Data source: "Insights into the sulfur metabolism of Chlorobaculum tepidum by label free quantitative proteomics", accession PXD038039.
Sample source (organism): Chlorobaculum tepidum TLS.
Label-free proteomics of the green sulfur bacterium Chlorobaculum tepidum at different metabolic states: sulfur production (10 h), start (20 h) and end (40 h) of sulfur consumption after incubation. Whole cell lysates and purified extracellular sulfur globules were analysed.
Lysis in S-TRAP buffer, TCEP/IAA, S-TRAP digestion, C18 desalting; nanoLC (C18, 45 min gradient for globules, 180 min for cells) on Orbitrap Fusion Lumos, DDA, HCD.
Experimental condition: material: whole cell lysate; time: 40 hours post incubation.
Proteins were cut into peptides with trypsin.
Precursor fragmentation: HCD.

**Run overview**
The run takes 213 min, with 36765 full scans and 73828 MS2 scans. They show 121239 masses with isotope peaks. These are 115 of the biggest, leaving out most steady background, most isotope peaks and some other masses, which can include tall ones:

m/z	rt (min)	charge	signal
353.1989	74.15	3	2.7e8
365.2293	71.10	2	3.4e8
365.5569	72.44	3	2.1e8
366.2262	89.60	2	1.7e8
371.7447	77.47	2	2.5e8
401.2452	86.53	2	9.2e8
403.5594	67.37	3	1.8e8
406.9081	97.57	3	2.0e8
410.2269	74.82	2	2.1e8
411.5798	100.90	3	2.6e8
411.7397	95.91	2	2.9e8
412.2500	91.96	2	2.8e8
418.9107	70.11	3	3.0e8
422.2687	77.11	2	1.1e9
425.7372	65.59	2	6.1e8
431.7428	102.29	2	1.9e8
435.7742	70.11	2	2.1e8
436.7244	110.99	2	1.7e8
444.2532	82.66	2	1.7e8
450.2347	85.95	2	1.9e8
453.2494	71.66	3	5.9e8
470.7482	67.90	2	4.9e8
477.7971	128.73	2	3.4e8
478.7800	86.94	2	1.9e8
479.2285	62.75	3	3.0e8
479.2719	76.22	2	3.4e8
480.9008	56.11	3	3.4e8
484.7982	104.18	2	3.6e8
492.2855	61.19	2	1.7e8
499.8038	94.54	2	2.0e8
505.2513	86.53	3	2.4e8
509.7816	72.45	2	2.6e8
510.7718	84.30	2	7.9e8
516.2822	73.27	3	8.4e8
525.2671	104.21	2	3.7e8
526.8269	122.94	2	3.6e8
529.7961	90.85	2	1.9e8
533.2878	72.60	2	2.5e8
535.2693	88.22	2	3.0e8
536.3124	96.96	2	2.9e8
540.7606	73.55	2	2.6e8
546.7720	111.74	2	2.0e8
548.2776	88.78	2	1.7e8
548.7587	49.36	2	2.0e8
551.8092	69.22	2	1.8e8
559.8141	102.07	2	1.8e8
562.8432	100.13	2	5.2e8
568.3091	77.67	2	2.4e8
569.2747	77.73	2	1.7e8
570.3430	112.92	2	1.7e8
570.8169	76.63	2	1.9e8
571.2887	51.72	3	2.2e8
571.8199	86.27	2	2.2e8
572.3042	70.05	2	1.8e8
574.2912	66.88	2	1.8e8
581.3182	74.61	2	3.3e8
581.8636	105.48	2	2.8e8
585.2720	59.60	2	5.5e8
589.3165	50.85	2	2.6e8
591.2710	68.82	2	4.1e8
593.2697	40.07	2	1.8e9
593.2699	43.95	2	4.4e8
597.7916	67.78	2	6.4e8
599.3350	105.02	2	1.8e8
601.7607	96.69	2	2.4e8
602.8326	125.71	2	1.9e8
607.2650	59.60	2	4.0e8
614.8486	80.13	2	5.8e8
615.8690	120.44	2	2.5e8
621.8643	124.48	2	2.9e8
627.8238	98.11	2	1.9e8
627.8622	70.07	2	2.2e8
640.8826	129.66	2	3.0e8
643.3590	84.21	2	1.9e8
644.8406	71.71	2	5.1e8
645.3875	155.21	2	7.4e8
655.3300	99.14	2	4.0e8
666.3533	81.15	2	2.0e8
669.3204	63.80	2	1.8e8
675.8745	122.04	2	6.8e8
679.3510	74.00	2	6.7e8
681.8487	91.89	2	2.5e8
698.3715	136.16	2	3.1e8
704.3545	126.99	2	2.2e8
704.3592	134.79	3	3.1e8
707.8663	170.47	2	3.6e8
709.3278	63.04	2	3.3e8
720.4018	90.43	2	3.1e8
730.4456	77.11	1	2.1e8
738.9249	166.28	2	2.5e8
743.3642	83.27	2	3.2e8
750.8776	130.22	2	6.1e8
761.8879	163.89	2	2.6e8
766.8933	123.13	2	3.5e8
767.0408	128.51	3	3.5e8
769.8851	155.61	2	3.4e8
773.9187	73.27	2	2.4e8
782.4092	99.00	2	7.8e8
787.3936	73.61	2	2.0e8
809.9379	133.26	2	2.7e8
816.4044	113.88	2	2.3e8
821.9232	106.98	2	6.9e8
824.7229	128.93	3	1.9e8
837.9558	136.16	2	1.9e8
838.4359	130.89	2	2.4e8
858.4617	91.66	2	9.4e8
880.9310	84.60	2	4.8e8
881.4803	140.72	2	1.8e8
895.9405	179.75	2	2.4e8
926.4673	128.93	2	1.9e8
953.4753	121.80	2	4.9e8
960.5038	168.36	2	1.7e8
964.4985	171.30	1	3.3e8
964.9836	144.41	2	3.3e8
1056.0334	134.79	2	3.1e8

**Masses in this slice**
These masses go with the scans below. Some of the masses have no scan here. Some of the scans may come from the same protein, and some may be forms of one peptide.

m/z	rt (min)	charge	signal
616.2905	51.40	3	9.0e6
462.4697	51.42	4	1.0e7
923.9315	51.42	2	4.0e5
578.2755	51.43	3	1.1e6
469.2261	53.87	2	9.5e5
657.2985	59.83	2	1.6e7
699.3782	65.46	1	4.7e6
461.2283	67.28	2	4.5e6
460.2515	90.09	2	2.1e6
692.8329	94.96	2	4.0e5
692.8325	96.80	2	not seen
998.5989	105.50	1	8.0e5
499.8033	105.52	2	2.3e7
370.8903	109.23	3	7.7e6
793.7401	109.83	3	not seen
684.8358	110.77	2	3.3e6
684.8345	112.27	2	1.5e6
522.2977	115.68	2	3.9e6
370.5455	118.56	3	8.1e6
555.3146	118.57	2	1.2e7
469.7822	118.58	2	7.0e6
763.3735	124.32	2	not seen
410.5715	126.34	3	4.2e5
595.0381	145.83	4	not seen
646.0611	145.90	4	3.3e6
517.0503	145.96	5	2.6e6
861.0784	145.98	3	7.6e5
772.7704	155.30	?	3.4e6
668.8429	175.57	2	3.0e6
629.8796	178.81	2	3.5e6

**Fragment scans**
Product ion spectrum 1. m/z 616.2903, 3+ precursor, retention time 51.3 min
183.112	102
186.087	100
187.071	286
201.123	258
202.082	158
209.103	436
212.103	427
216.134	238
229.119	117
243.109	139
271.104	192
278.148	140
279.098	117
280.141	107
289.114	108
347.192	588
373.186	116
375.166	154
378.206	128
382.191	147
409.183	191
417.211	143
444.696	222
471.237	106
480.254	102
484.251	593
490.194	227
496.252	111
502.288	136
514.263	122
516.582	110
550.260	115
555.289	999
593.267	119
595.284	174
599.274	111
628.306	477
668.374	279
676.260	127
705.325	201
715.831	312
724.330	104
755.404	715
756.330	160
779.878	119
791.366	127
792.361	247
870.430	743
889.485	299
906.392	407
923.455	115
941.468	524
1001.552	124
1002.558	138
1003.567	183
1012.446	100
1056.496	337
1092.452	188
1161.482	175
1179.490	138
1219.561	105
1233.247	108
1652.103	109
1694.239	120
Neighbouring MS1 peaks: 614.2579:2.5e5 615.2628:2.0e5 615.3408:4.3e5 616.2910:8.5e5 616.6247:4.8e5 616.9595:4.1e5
Peptide call: GGSSKPNYDADSIAHAEK
Confidence: 99%
Not ruled out: -
From: Phospho-2-dehydro-3-deoxyheptonate aldolase (aroF, Q8KDR4)
Annotation: 555.289 [y5]; 870.430 [y8]; 755.404 [y7]; 484.251 [y4]; 347.192 [y3]; 941.468 [y9]; 628.306 [b7]; 209.103 [internal AH]; 212.103 [internal PN]; 906.392 [b9]; 1056.496 [y10]; 715.831 [y13^2]; 187.071 [internal DA]; 668.374 [y6]; 201.123 [internal SI]; 216.134 [internal SK]; 490.194 [internal PNYD]; 444.696 [b9-H2O^2]; 271.104 [b4-H2O]; 409.183 [internal AHAE]; 1092.452 [b11]; 1161.482 [b12-H2O]; 202.082 [b3]; 375.166 [internal PNY]; 417.211 [b5]; 278.148 [y5^2]; 1179.490 [b12]; 378.206 [y7^2]; 676.260 [internal PNYDAD]; 791.366 [b8]; 514.263 [b6]; 779.878 [y14^2]; 279.098 [internal YD]; 923.455 [y9-H2O]; 496.252 [b6-H2O]; 289.114 [b4]; 280.141 [internal AHA]; 471.237 [y9^2]; 1219.561 [y11]; 183.112 [internal SI-H2O]

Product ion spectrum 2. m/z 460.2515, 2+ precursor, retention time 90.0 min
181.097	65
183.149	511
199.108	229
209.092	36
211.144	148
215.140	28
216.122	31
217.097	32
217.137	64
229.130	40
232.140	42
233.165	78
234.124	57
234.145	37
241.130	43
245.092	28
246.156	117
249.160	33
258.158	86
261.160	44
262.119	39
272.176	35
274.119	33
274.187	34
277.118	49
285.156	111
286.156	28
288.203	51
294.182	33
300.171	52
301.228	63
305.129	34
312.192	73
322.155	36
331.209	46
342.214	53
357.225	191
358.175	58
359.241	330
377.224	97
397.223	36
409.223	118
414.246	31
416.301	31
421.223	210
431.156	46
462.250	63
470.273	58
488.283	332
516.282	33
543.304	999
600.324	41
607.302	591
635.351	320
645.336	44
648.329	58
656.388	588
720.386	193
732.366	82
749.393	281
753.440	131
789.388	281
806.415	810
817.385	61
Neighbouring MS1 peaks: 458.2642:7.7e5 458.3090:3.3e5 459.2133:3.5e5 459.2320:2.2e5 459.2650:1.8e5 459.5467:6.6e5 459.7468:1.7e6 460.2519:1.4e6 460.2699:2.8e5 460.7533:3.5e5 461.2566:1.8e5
Peptide call: LGNFELAR
Confidence: 99%
Not ruled out: -
From: TPR domain protein (CT1629, Q8KC01)
Annotation: 806.415 [y7]; 488.283 [y4]; 359.241 [y3]; 635.351 [y5]; 749.393 [y6]; 789.388 [y7-NH3]; 246.156 [y2]; 285.156 [b3]; 732.366 [y6-NH3]; 470.273 [y4-H2O]; 342.214 [y3-NH3]; 229.130 [y2-NH3]
Apparently also in the isolation window: TPIWVM[Oxidation]R, 2+, precursor 459.75. Ions: 199.108 [b2]; 312.192 [b3]; 322.155 [y2]; 421.223 [y3]; 607.302 [y4]; 720.386 [y5]

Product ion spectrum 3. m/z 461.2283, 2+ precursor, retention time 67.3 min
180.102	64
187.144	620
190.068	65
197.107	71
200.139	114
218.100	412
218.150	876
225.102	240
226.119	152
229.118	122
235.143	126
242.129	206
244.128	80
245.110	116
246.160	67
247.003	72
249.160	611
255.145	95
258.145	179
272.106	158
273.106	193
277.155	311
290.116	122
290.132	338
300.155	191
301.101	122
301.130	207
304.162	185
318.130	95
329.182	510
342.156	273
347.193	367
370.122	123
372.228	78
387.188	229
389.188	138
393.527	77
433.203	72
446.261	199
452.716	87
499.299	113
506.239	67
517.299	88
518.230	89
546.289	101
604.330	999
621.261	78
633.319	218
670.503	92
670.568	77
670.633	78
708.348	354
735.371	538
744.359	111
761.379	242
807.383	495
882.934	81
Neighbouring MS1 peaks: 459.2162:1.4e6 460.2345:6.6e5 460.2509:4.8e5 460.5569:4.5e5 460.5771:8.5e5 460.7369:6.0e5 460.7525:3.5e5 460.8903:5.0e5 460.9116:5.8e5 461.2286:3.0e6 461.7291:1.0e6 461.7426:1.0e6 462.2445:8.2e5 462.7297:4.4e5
Peptide call: WMSAVEAK
Confidence: 99%
Not ruled out: -
From: ATP-dependent Clp protease proteolytic subunit (clpP, Q8KC73)
Annotation: 604.330 [y6]; 218.150 [y2]; 735.371 [y7]; 329.182 [y3-H2O]; 347.193 [y3]; 290.132 [a2]; 387.188 [internal SAVE]; 446.261 [y4]; 300.155 [internal AVE]; 258.145 [internal SAV]; 272.106 [internal MSA-H2O]; 389.188 [internal MSAV]; 290.116 [internal MSA]; 200.139 [y2-H2O]; 318.130 [b2]; 517.299 [y5]; 452.716 [prec-NH3^2]
Apparently also in the isolation window: LYVDKQSLEER, 3+, precursor 460.58. Ions: 277.155 [b2]; 304.162 [y2]; 433.203 [y3]; 546.289 [y4]; 633.319 [y5]; 761.379 [y6]

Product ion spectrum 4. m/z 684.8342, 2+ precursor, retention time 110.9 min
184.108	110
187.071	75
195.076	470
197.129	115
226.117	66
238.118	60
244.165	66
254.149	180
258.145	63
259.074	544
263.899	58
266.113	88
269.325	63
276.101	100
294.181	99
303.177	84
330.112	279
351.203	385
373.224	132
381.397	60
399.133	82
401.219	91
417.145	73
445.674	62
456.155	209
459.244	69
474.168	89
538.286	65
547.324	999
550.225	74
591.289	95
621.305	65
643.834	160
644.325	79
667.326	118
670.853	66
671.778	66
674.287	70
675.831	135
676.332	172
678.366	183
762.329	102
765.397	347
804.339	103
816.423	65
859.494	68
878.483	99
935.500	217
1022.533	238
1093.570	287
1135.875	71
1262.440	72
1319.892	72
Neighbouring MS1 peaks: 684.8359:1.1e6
Peptide call: QM[Oxidation]ASGLSMPVGFK
Confidence: 99%
Not ruled out: -
From: Phospho-2-dehydro-3-deoxyheptonate aldolase (aroF, Q8KDR4)
Annotation: 547.324 [y5]; 259.074 [b2-NH3]; 351.203 [y3]; 765.397 [y7]; 1093.570 [y11]; 330.112 [b3-NH3]; 1022.533 [y10]; 935.500 [y9]; 678.366 [y6]; 254.149 [internal PVG]; 676.332 [prec-H2O^2 M+1]; 675.831 [prec-H2O^2]; 197.129 [internal PV]; 804.339 [b8-H2O]; 276.101 [b2]; 878.483 [y8]; 294.181 [y2]; 401.219 [internal PVGF]; 474.168 [b5-NH3]; 417.145 [b4-NH3]; 674.287 [b7-NH3]; 459.244 [y9-H2O^2]; 538.286 [y11-H2O^2]; 258.145 [internal SGL]

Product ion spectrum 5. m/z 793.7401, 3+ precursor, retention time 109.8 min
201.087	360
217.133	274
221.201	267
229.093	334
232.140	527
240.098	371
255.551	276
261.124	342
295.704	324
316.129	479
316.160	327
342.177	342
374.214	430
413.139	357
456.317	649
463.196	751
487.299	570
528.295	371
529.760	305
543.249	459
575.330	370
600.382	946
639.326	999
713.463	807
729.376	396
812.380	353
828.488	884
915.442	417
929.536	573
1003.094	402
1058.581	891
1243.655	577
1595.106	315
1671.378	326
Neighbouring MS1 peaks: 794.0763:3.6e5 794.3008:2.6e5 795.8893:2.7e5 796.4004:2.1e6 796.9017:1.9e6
Peptide call: IM[Oxidation]IHQPSGGAQGQETDILIQAR
Confidence: 90%
Not ruled out: -
From: ATP-dependent Clp protease proteolytic subunit (clpP, Q8KC73)
Annotation: 639.326 [b5]; 600.382 [y5]; 1058.581 [y9]; 828.488 [y7]; 713.463 [y6]; 1243.655 [y11]; 929.536 [y8]; 487.299 [y4]; 374.214 [b3]; 575.330 [b5-CH4SO]; 261.124 [b2]

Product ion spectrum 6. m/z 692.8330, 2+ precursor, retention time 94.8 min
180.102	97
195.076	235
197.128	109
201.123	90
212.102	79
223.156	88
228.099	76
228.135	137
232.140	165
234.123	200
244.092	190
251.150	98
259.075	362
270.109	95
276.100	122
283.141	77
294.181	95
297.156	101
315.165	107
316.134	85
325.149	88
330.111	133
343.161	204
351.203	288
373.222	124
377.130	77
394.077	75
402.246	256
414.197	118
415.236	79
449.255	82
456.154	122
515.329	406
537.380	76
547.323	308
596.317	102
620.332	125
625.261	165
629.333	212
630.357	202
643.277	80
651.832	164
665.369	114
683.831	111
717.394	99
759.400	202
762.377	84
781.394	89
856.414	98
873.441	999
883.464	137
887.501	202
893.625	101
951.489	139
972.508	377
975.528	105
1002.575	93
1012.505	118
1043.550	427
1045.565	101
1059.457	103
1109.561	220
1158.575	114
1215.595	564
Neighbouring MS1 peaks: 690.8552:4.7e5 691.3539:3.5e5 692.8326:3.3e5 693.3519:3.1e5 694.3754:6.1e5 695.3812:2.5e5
Compared with scan 4, the neutral mass is about 16.00 Da heavier. The peaks in common include that scan's b2, y2, y3 and y5. Moved by the same mass: that scan's y7 to 781.394, y9 to 951.489, y11 to 1109.561.
Peptide call: QM[Oxidation]ASGLSM[Oxidation]PVGFK
Confidence: 99%
Not ruled out: -
From: Phospho-2-dehydro-3-deoxyheptonate aldolase (aroF, Q8KDR4)
Annotation: 259.075 [b2-NH3]; 547.323 [y5]; 351.203 [y3]; 1109.561 [y11]; 887.501 [y9-CH4SO]; 951.489 [y9]; 330.111 [b3-NH3]; 276.100 [b2]; 683.831 [prec-H2O^2]; 1045.565 [y11-CH4SO]; 717.394 [y7-CH4SO]; 294.181 [y2]; 781.394 [y7]; 212.102 [b2-CH4SO]; 283.141 [b3-CH4SO]
Apparently also in the isolation window: AVGDAVNEDLGIGR, 2+, precursor 693.35. Ions: 228.135 [b3]; 232.140 [y2]; 343.161 [b4]; 402.246 [y4]; 414.197 [b5]; 515.329 [y5]; 630.357 [y6]; 759.400 [y7]; 873.441 [y8]; 972.508 [y9]; 1043.550 [y10]; 1158.575 [y11]; 1215.595 [y12]

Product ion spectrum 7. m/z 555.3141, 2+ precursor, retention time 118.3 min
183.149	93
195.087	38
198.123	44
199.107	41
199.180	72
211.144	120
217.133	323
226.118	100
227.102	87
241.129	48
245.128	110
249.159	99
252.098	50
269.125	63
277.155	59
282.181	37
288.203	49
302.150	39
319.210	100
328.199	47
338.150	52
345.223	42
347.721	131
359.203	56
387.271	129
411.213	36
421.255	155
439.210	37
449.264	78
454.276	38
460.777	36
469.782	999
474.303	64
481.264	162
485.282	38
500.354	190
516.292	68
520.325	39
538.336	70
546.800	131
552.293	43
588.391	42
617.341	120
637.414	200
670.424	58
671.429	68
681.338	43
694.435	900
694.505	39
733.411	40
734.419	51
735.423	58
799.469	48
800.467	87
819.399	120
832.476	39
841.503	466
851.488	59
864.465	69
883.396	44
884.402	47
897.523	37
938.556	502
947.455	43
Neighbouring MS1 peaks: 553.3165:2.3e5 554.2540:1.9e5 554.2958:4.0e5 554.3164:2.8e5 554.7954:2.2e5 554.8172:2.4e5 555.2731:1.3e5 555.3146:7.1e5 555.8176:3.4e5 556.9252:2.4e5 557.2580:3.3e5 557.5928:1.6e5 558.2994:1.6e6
Peptide call: GNPFGHLVLR
Confidence: 99%
Not ruled out: -
From: Phospho-2-dehydro-3-deoxyheptonate aldolase (aroF, Q8KDR4)
Annotation: 469.782 [y8^2]; 694.435 [y6]; 938.556 [y8]; 841.503 [y7]; 217.133 [internal PF-CO]; 637.414 [y5]; 500.354 [y4]; 421.255 [y7^2]; 347.721 [y6^2]; 546.800 [prec-NH3^2]; 387.271 [y3]; 245.128 [internal PF]; 319.210 [y5^2]; 269.125 [b3]; 252.098 [b3-NH3]; 288.203 [y2]; 241.129 [a3]; 552.293 [internal PFGHL]; 302.150 [internal PFG]; 195.087 [internal GH]; 439.210 [internal PFGH]

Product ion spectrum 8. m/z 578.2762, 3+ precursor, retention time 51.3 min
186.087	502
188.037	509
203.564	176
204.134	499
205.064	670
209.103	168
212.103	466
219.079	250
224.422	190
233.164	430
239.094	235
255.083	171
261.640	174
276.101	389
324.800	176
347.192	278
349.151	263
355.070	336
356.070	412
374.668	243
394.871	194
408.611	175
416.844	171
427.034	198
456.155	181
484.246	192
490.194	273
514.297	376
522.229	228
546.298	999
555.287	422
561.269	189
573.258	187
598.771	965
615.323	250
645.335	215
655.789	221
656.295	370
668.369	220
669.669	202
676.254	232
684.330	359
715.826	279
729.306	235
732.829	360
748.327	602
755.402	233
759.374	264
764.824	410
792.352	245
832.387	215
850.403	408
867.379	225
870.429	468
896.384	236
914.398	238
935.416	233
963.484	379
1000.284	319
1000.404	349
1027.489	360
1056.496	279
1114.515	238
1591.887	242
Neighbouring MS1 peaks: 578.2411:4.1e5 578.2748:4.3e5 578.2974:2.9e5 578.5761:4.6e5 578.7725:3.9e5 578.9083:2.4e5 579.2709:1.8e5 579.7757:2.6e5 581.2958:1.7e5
Relative to scan 1, the neutral mass is about 114.04 Da lighter. The peaks in common include that scan's y3, y4, y5, y6, y7, y8, y10 and y13^2. Moved by the same mass: that scan's b9 to 792.352 (b7 here).
Peptide call: SSKPNYDADSIAHAEK
Confidence: 90%
Not ruled out: -
From: Phospho-2-dehydro-3-deoxyheptonate aldolase (aroF, Q8KDR4)
Annotation: 870.429 [y8]; 555.287 [y5]; 715.826 [y13^2]; 1056.496 [y10]; 347.192 [y3]; 792.352 [b7]; 755.402 [y7]; 668.369 [y6]; 484.246 [y4]

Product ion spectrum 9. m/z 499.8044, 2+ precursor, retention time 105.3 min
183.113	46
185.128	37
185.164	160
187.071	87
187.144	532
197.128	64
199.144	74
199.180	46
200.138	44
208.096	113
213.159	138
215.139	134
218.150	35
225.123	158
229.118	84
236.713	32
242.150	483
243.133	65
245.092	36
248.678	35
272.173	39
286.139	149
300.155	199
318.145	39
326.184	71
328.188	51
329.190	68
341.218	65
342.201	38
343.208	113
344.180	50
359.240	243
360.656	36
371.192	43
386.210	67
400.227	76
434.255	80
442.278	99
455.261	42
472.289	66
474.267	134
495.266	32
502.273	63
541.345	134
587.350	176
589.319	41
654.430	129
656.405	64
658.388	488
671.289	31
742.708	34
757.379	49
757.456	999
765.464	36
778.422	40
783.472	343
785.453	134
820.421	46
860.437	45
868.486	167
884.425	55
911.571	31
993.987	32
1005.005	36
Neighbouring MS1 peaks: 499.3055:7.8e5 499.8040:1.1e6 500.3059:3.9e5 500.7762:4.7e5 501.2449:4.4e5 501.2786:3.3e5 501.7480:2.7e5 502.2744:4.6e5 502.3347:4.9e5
Peptide call: LQVAIDAIR
Confidence: 99%
Not ruled out: -
From: Phospho-2-dehydro-3-deoxyheptonate aldolase (aroF, Q8KDR4)
Annotation: 757.456 [y7]; 658.388 [y6]; 242.150 [b2]; 359.240 [y3]; 300.155 [internal AID]; 587.350 [y5]; 868.486 [y8-NH3]; 225.123 [b2-NH3]; 474.267 [y4]; 187.071 [internal DA]; 229.118 [internal ID]; 434.255 [y8-H2O^2]; 341.218 [b3]; 371.192 [internal AIDA]; 185.128 [internal AI]
Apparently also in the isolation window: TIELVVPAR, 2+, precursor 499.31. Ions: 215.139 [b2]; 343.208 [y3]; 344.180 [b3]; 442.278 [y4]; 541.345 [y5]; 654.430 [y6]; 783.472 [y7]

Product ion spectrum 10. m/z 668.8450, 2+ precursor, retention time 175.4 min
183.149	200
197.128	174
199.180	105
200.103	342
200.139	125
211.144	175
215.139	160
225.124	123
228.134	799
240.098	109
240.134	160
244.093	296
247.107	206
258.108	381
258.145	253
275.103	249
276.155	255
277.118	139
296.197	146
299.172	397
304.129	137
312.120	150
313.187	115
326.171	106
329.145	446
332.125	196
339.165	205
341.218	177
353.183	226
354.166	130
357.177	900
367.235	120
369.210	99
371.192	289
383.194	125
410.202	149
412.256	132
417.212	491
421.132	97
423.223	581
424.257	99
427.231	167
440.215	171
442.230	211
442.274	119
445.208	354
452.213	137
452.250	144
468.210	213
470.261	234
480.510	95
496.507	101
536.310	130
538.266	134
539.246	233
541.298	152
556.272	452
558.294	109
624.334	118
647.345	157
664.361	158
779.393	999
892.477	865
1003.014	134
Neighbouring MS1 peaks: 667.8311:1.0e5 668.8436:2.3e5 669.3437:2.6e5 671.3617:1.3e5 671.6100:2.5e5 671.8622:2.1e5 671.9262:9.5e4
Peptide call: [Glu->pyro-Glu]-EYGLIDQIFEK
Confidence: 75%
Not ruled out: -
From: ATP-dependent Clp protease proteolytic subunit (clpP, Q8KC73), if the peptide is right
Annotation: 779.393 [y6]; 357.177 [internal IDQ]; 892.477 [y7]; 423.223 [y3]; 417.212 [a4]; 445.208 [b4]; 276.155 [y2]; 258.145 [y2-H2O]; 275.103 [b2]; 470.261 [internal LIDQ]; 247.107 [a2]; 332.125 [b3]; 664.361 [y5]; 647.345 [y5-NH3]; 304.129 [a3]; 536.310 [y4]; 558.294 [b5]

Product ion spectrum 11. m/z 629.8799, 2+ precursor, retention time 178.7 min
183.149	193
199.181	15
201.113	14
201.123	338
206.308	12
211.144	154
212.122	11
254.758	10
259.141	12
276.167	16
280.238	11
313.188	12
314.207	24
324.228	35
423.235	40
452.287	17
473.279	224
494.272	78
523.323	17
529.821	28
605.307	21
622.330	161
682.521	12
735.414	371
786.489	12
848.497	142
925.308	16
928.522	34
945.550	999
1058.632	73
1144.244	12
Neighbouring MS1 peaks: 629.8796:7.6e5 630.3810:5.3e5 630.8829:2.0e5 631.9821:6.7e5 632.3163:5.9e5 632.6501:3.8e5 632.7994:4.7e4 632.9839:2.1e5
Peptide call: no confident match

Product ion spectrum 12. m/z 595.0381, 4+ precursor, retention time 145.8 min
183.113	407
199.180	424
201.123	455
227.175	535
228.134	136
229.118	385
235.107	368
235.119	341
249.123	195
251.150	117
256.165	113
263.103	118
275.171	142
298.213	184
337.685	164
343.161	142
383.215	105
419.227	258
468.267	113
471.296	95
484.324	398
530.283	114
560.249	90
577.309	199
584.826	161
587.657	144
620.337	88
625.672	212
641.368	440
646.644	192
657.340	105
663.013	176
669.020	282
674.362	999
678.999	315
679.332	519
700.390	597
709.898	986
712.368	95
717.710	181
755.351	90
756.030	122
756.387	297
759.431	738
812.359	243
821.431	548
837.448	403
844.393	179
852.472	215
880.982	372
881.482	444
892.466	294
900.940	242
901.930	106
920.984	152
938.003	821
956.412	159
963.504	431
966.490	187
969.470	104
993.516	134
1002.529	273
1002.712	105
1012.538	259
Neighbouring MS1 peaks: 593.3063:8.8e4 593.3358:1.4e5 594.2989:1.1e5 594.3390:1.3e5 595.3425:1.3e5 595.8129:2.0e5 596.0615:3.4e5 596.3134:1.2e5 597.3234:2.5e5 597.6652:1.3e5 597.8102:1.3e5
Peptide call: INDPHLNDTYDIEHGLFHAR
Confidence: 99%
Not ruled out: -
From: Phospho-2-dehydro-3-deoxyheptonate aldolase (aroF, Q8KDR4)
Annotation: 700.390 [y6]; 679.332 [y11^2]; 837.448 [y7]; 678.999 [y17^3]; 419.227 [y7^2]; 900.940 [y15^2]; 646.644 [y16^3]; 966.490 [y8]; 844.393 [y14^2]; 343.161 [b3]; 228.134 [b2]; 530.283 [y4]; 383.215 [y3]; 969.470 [y16^2]; 755.351 [y19^3]; 560.249 [b5-NH3]

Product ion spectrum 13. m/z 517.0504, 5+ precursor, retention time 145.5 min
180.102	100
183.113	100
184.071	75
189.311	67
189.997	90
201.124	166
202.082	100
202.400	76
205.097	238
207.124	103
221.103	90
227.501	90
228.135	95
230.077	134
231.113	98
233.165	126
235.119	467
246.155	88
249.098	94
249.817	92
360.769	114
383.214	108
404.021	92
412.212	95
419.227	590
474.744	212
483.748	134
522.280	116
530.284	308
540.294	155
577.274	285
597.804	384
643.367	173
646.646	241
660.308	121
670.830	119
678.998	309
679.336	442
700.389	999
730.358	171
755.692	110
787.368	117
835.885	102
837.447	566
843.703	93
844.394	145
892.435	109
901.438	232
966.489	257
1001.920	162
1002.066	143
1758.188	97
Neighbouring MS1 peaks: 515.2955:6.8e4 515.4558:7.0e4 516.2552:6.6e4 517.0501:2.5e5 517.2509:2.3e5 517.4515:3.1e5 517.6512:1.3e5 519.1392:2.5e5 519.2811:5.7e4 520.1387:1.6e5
Relative to scan 12, this peptide measures about 204.09 Da heavier. Shared peaks include that scan's y6, y7, y7^2, y8, y11^2, y14^2, y16^3 and y17^3.
Peptide call: GFINDPHLNDTYDIEHGLFHAR
Confidence: 99%
Not ruled out: -
From: Phospho-2-dehydro-3-deoxyheptonate aldolase (aroF, Q8KDR4)
Annotation: 700.389 [y6]; 419.227 [y7^2]; 837.447 [y7]; 235.119 [internal PH]; 679.336 [y11^2]; 597.804 [y10^2]; 678.998 [y17^3]; 530.284 [y4]; 577.274 [internal PHLND]; 966.489 [y8]; 646.646 [y16^3]; 205.097 [b2]; 474.744 [y8-H2O^2]; 643.367 [y5]; 540.294 [y9^2]; 844.394 [y14^2]; 230.077 [internal ND]; 483.748 [y8^2]; 787.368 [y13^2]; 383.214 [y3]; 207.124 [internal PH-CO]; 835.885 [y14-NH3^2]; 202.082 [internal ND-CO]; 228.135 [internal IN]; 246.155 [y2]

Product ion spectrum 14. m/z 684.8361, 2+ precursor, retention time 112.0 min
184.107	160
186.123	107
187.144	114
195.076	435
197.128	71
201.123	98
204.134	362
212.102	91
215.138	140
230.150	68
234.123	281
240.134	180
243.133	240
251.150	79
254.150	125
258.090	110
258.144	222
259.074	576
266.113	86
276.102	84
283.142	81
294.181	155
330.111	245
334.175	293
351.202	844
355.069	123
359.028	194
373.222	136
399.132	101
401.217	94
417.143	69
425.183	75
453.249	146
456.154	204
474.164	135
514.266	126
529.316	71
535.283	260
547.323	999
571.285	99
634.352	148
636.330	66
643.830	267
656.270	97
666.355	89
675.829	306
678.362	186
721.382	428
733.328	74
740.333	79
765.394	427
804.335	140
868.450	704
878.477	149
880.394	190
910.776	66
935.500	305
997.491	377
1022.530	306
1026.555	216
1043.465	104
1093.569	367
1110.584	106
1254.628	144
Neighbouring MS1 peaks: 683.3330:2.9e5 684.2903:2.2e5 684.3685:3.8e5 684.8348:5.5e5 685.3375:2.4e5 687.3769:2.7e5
Same precursor as scan 4. The peaks in common include that scan's y3, y5, y6, y7, y8, y9, y10 and y11.
Peptide call: QM[Oxidation]ASGLSMPVGFK
Confidence: 99%
Not ruled out: -
From: Phospho-2-dehydro-3-deoxyheptonate aldolase (aroF, Q8KDR4)
Annotation: 547.323 [y5]; 351.202 [y3]; 259.074 [b2-NH3]; 765.394 [y7]; 1093.569 [y11]; 675.829 [prec-H2O^2]; 1022.530 [y10]; 935.500 [y9]; 334.175 [y3-NH3]; 330.111 [b3-NH3]; 678.362 [y6]; 294.181 [y2]; 878.477 [y8]; 804.335 [b8-H2O]; 474.164 [b5-NH3]; 254.150 [internal PVG]; 258.090 [b2-H2O]; 201.123 [internal LS]; 401.217 [internal PVGF]; 212.102 [b2-CH4SO]; 276.102 [b2]; 283.142 [b3-CH4SO]; 197.128 [internal PV]; 417.143 [b4-NH3]
Apparently also in the isolation window: LGSLEFSVSATTR, 2+, precursor 684.36. Ions: 258.144 [b3]; 535.283 [y5]; 634.352 [y6]; 721.382 [y7]; 868.450 [y8]; 997.491 [y9]; 1110.584 [y10]; 1254.628 [y12]

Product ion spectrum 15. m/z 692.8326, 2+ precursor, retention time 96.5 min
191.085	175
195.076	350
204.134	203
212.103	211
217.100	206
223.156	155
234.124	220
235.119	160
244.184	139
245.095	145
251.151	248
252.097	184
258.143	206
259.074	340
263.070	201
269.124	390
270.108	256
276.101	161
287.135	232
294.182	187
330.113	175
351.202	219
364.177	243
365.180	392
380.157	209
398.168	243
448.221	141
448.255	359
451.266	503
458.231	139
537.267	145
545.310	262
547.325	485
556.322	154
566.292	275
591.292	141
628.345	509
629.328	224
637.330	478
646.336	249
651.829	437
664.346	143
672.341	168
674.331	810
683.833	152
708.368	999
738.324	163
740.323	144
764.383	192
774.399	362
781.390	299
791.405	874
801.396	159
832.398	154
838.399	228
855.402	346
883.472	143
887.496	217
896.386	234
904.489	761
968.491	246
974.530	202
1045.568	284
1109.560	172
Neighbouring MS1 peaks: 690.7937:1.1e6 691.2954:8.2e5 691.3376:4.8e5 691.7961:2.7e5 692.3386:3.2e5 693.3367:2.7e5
Peptide call: EGTQLM[Oxidation]AADYLR picked at isotope +1
Confidence: 90%
Not ruled out: -
From: Heterodisulfide reductase, subunit A/hydrogenase, delta subunit, putative (CT0867, Q8KE25)
Annotation: 708.368 [y6]; 791.405 [y7-CH4SO]; 904.489 [y8-CH4SO]; 451.266 [y3]; 637.330 [y5]; 855.402 [y7]; 566.292 [y4]; 270.108 [b3-H2O]; 968.491 [y8]; 398.168 [b4-H2O]

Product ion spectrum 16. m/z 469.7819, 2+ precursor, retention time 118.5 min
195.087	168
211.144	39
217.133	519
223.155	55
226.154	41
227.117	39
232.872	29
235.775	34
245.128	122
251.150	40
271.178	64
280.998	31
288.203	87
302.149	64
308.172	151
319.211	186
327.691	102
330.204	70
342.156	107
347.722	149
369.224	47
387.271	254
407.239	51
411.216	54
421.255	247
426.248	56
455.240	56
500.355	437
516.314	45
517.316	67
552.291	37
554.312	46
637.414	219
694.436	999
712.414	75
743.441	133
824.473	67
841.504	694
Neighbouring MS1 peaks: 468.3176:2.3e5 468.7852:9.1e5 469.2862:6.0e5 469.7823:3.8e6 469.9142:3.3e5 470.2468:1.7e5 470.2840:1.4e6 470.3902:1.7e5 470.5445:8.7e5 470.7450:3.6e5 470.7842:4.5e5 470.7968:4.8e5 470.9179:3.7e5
Compared with scan 7, the neutral mass is about 171.06 Da lighter. The two peak together, so the shorter may have broken off the longer in the ion source. Shared peaks include that scan's y3, y4, y5, y5^2, y6, y6^2, y7 and y7^2.
Peptide call: PFGHLVLR
Confidence: 99%
Not ruled out: -
From: Phospho-2-dehydro-3-deoxyheptonate aldolase (aroF, Q8KDR4)
Annotation: 694.436 [y6]; 841.504 [y7]; 217.133 [a2]; 500.355 [y4]; 387.271 [y3]; 421.255 [y7^2]; 637.414 [y5]; 319.211 [y5^2]; 195.087 [internal GH]; 308.172 [internal GHL]; 347.722 [y6^2]; 245.128 [b2]; 342.156 [internal FGH]; 288.203 [y2]; 824.473 [y7-NH3]; 302.149 [b3]; 271.178 [y2-NH3]; 455.240 [internal FGHL]; 223.155 [internal HL-CO]; 407.239 [internal GHLV]; 251.150 [internal HL]; 227.117 [b2-H2O]; 552.291 [b5]

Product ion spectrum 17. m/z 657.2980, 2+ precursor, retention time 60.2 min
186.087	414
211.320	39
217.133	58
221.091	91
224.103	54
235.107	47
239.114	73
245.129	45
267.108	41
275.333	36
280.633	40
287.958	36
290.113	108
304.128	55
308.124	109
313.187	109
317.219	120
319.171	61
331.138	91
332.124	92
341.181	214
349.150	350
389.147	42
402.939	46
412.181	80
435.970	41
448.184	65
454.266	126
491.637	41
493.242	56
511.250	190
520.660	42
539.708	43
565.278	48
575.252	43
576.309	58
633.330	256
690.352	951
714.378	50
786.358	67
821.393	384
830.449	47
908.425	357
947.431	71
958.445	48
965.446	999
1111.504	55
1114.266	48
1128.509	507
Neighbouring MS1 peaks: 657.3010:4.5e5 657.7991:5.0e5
Peptide call: no reliable match

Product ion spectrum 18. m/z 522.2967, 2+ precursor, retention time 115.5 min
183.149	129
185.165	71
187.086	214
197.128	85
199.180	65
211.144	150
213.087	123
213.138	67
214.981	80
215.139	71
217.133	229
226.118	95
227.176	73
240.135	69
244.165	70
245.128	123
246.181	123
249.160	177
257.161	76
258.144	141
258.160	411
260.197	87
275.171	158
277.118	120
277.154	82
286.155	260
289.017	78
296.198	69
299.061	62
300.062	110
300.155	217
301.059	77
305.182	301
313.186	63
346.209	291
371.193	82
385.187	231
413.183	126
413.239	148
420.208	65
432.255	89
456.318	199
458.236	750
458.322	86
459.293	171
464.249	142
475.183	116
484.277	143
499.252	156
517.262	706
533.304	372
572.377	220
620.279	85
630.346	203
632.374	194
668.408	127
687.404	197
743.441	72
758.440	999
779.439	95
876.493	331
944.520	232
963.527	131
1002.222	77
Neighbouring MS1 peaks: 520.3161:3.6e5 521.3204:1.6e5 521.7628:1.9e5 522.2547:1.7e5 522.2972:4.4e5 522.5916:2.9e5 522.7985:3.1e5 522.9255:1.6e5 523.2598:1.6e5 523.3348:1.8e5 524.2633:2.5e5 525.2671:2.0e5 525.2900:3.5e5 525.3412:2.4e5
Peptide call: VWADILAQK
Confidence: 99%
Not ruled out: -
From: Phospho-2-dehydro-3-deoxyheptonate aldolase (aroF, Q8KDR4)
Annotation: 758.440 [y7]; 258.160 [a2]; 346.209 [y3]; 286.155 [b2]; 944.520 [y8]; 572.377 [y5]; 300.155 [internal ADI]; 687.404 [y6]; 459.293 [y4]; 275.171 [y2]; 413.239 [internal ADIL]; 464.249 [y8-NH3^2]; 258.144 [y2-NH3]; 257.161 [y2-H2O]; 313.186 [internal LAQ]

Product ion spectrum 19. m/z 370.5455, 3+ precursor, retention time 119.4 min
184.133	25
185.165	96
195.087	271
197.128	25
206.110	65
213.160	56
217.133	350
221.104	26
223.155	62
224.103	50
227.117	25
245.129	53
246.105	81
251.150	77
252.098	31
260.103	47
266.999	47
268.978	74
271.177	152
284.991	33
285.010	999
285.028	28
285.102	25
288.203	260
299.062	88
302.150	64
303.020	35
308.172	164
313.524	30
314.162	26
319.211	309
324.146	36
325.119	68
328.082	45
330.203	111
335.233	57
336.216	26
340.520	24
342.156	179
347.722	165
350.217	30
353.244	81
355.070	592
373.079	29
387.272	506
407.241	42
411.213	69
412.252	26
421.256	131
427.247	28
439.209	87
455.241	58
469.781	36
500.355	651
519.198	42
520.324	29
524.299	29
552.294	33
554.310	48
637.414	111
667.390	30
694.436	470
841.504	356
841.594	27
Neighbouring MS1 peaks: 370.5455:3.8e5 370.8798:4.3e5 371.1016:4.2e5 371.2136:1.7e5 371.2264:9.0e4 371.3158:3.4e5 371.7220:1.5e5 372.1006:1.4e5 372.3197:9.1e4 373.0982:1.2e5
Same neutral mass as scan 7, in a different charge state. Recurring here: that scan's y4, y5, y5^2, y6, y6^2, y7, y7^2 and y8^2.
Peptide call: GNPFGHLVLR
Confidence: 99%
Not ruled out: -
From: Phospho-2-dehydro-3-deoxyheptonate aldolase (aroF, Q8KDR4)
Annotation: 500.355 [y4]; 387.272 [y3]; 694.436 [y6]; 841.504 [y7]; 217.133 [internal PF-CO]; 319.211 [y5^2]; 195.087 [internal GH]; 288.203 [y2]; 342.156 [internal FGH]; 347.722 [y6^2]; 308.172 [internal GHL]; 271.177 [y2-NH3]; 421.256 [y7^2]; 637.414 [y5]; 185.165 [internal LV-CO]; 439.209 [internal PFGH]; 251.150 [internal HL]; 302.150 [internal PFG]; 223.155 [internal HL-CO]; 455.241 [internal FGHL]; 213.160 [internal LV]; 245.129 [internal PF]; 407.241 [internal GHLV]; 469.781 [y8^2]; 552.294 [internal PFGHL]; 252.098 [b3-NH3]; 350.217 [internal HLV]; 313.524 [y8^3]

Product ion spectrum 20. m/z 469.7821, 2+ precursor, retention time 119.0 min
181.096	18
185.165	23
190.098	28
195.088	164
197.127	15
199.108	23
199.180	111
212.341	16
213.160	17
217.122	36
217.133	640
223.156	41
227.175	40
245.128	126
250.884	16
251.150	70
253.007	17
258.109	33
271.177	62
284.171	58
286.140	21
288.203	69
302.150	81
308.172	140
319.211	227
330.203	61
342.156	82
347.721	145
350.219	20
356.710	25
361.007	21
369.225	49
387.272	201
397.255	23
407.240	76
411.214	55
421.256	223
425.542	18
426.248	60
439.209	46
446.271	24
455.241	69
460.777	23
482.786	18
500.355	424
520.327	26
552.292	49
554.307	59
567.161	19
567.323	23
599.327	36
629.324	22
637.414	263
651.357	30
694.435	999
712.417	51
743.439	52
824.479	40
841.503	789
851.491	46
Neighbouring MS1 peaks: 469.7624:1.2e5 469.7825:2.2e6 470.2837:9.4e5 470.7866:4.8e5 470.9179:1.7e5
Same precursor as scan 16. Recurring here: that scan's y3, y4, y5, y5^2, y6, y6^2, y7 and y7^2.
Peptide call: PFGHLVLR
Confidence: 99%
Not ruled out: -
From: Phospho-2-dehydro-3-deoxyheptonate aldolase (aroF, Q8KDR4)
Annotation: 694.435 [y6]; 841.503 [y7]; 217.133 [a2]; 500.355 [y4]; 637.414 [y5]; 319.211 [y5^2]; 421.256 [y7^2]; 387.272 [y3]; 195.088 [internal GH]; 347.721 [y6^2]; 308.172 [internal GHL]; 245.128 [b2]; 342.156 [internal FGH]; 302.150 [b3]; 407.240 [internal GHLV]; 251.150 [internal HL]; 288.203 [y2]; 455.241 [internal FGHL]; 271.177 [y2-NH3]; 411.214 [a4]; 552.292 [b5]; 439.209 [b4]; 223.156 [internal HL-CO]; 824.479 [y7-NH3]; 651.357 [b6]; 185.165 [internal LV-CO]; 460.777 [prec-H2O^2]; 350.219 [internal HLV]; 213.160 [internal LV]

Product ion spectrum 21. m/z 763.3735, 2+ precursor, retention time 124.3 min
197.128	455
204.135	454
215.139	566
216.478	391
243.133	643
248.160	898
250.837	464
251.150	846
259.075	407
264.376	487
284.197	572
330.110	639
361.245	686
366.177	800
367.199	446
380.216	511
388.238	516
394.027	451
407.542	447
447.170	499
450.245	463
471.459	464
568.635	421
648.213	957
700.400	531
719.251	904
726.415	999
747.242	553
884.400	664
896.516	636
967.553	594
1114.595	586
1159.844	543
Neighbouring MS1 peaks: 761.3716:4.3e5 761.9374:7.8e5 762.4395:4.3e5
Peptide call: no peptide assigned

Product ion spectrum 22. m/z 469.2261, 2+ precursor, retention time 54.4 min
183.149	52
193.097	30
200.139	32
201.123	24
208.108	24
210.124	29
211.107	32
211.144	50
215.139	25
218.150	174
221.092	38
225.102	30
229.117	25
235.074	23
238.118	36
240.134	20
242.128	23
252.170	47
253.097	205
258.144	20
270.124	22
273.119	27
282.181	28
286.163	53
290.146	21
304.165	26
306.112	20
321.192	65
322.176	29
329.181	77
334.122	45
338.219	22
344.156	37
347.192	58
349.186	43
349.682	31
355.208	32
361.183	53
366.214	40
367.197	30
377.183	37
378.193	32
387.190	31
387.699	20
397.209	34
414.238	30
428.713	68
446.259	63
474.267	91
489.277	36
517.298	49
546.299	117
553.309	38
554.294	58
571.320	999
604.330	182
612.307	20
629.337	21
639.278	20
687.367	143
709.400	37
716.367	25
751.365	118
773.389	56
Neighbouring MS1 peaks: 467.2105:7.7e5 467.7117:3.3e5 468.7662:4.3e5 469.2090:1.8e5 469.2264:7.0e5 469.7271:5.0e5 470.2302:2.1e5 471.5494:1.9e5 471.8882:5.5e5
Compared with scan 3, the neutral mass is about 16.00 Da heavier. Recurring here: scan 3's y2, y3, y4, y5 and y6. Shifted by that mass: that scan's b2 to 334.122, y7 to 751.365.
Peptide call: WM[Oxidation]SAVEAK
Confidence: 99%
Not ruled out: -
From: ATP-dependent Clp protease proteolytic subunit (clpP, Q8KC73)
Annotation: 604.330 [y6]; 218.150 [y2]; 687.367 [y7-CH4SO]; 751.365 [y7]; 329.181 [y3-H2O]; 446.259 [y4]; 347.192 [y3]; 517.298 [y5]; 334.122 [b2]; 200.139 [y2-H2O]; 201.123 [y2-NH3]; 270.124 [b2-CH4SO]

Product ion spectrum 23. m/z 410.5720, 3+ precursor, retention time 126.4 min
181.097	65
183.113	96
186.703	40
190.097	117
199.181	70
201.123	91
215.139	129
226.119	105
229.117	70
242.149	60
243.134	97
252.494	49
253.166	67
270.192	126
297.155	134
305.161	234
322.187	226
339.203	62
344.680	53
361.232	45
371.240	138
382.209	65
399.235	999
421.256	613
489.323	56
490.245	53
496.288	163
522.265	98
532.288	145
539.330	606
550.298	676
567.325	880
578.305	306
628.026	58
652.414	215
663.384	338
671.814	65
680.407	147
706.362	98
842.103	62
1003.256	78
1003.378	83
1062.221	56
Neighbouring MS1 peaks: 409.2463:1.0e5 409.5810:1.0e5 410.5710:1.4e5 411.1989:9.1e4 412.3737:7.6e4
Peptide call: RLEPALEVFR
Confidence: 99%
Not ruled out: -
From: TPR domain protein (CT1629, Q8KC01)
Annotation: 399.235 [b3]; 567.325 [b5]; 550.298 [y4]; 421.256 [y3]; 539.330 [a5]; 663.384 [y5]; 305.161 [y2-NH3]; 322.187 [y2]; 652.414 [a6]; 496.288 [b4]; 680.407 [b6]; 532.288 [y4-H2O]; 371.240 [a3]; 215.139 [internal LE-CO]; 270.192 [b2]; 243.134 [internal LE]; 201.123 [internal EV-CO]; 229.117 [internal EV]; 253.166 [b2-NH3]; 382.209 [b3-NH3]

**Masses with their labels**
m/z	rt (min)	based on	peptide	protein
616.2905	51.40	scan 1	GGSSKPNYDADSIAHAEK	aroF
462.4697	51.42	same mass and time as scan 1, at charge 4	GGSSKPNYDADSIAHAEK	aroF
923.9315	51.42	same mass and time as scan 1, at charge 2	GGSSKPNYDADSIAHAEK	aroF
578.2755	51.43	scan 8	SSKPNYDADSIAHAEK	aroF
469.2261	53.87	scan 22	WM[Oxidation]SAVEAK	clpP
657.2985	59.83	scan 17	unassigned	-
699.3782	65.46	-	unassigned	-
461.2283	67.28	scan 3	WMSAVEAK	clpP
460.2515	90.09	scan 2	LGNFELAR	TPR domain protein (Q8KC01)
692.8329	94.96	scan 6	QM[Oxidation]ASGLSM[Oxidation]PVGFK	aroF
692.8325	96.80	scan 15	EGTQLM[Oxidation]AADYLR picked at isotope +1	Heterodisulfide reductase, subunit A/hydrogenase, delta subunit, putative (Q8KE25)
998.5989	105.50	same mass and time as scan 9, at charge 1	LQVAIDAIR	aroF
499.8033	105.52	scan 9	LQVAIDAIR	aroF
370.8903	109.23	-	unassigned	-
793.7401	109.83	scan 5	IM[Oxidation]IHQPSGGAQGQETDILIQAR	clpP
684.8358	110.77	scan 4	QM[Oxidation]ASGLSMPVGFK	aroF
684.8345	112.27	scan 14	QM[Oxidation]ASGLSMPVGFK	aroF
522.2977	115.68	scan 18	VWADILAQK	aroF
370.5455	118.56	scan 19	GNPFGHLVLR	aroF
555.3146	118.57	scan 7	GNPFGHLVLR	aroF
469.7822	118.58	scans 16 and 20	PFGHLVLR	aroF
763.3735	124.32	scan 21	unassigned	-
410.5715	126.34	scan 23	RLEPALEVFR	TPR domain protein (Q8KC01)
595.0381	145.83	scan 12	INDPHLNDTYDIEHGLFHAR	aroF
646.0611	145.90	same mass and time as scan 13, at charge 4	GFINDPHLNDTYDIEHGLFHAR	aroF
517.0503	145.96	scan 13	GFINDPHLNDTYDIEHGLFHAR	aroF
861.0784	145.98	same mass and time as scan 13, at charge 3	GFINDPHLNDTYDIEHGLFHAR	aroF
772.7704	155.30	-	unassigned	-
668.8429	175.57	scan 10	[Glu->pyro-Glu]-EYGLIDQIFEK (uncertain)	clpP, if the peptide is right
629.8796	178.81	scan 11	unassigned	-

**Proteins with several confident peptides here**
- Scans 1, 4, 6, 7, 8, 9, 12, 13, 14, 16, 18, 19 and 20: 9 peptides of Phospho-2-dehydro-3-deoxyheptonate aldolase (aroF, Q8KDR4). These scans cover residues 105-126, 173-185, 192-200, 224-251 and 281-289 of its 353 residues.
- Scans 2 and 23: 2 peptides of TPR domain protein (CT1629, Q8KC01). These scans cover residues 139-148 and 490-497 of its 551 residues.
- Scans 3, 5 and 22: 2 peptides of ATP-dependent Clp protease proteolytic subunit (clpP, Q8KC73). These scans cover residues 145-166 and 199-206 of its 225 residues. Scan 10 may belong here too.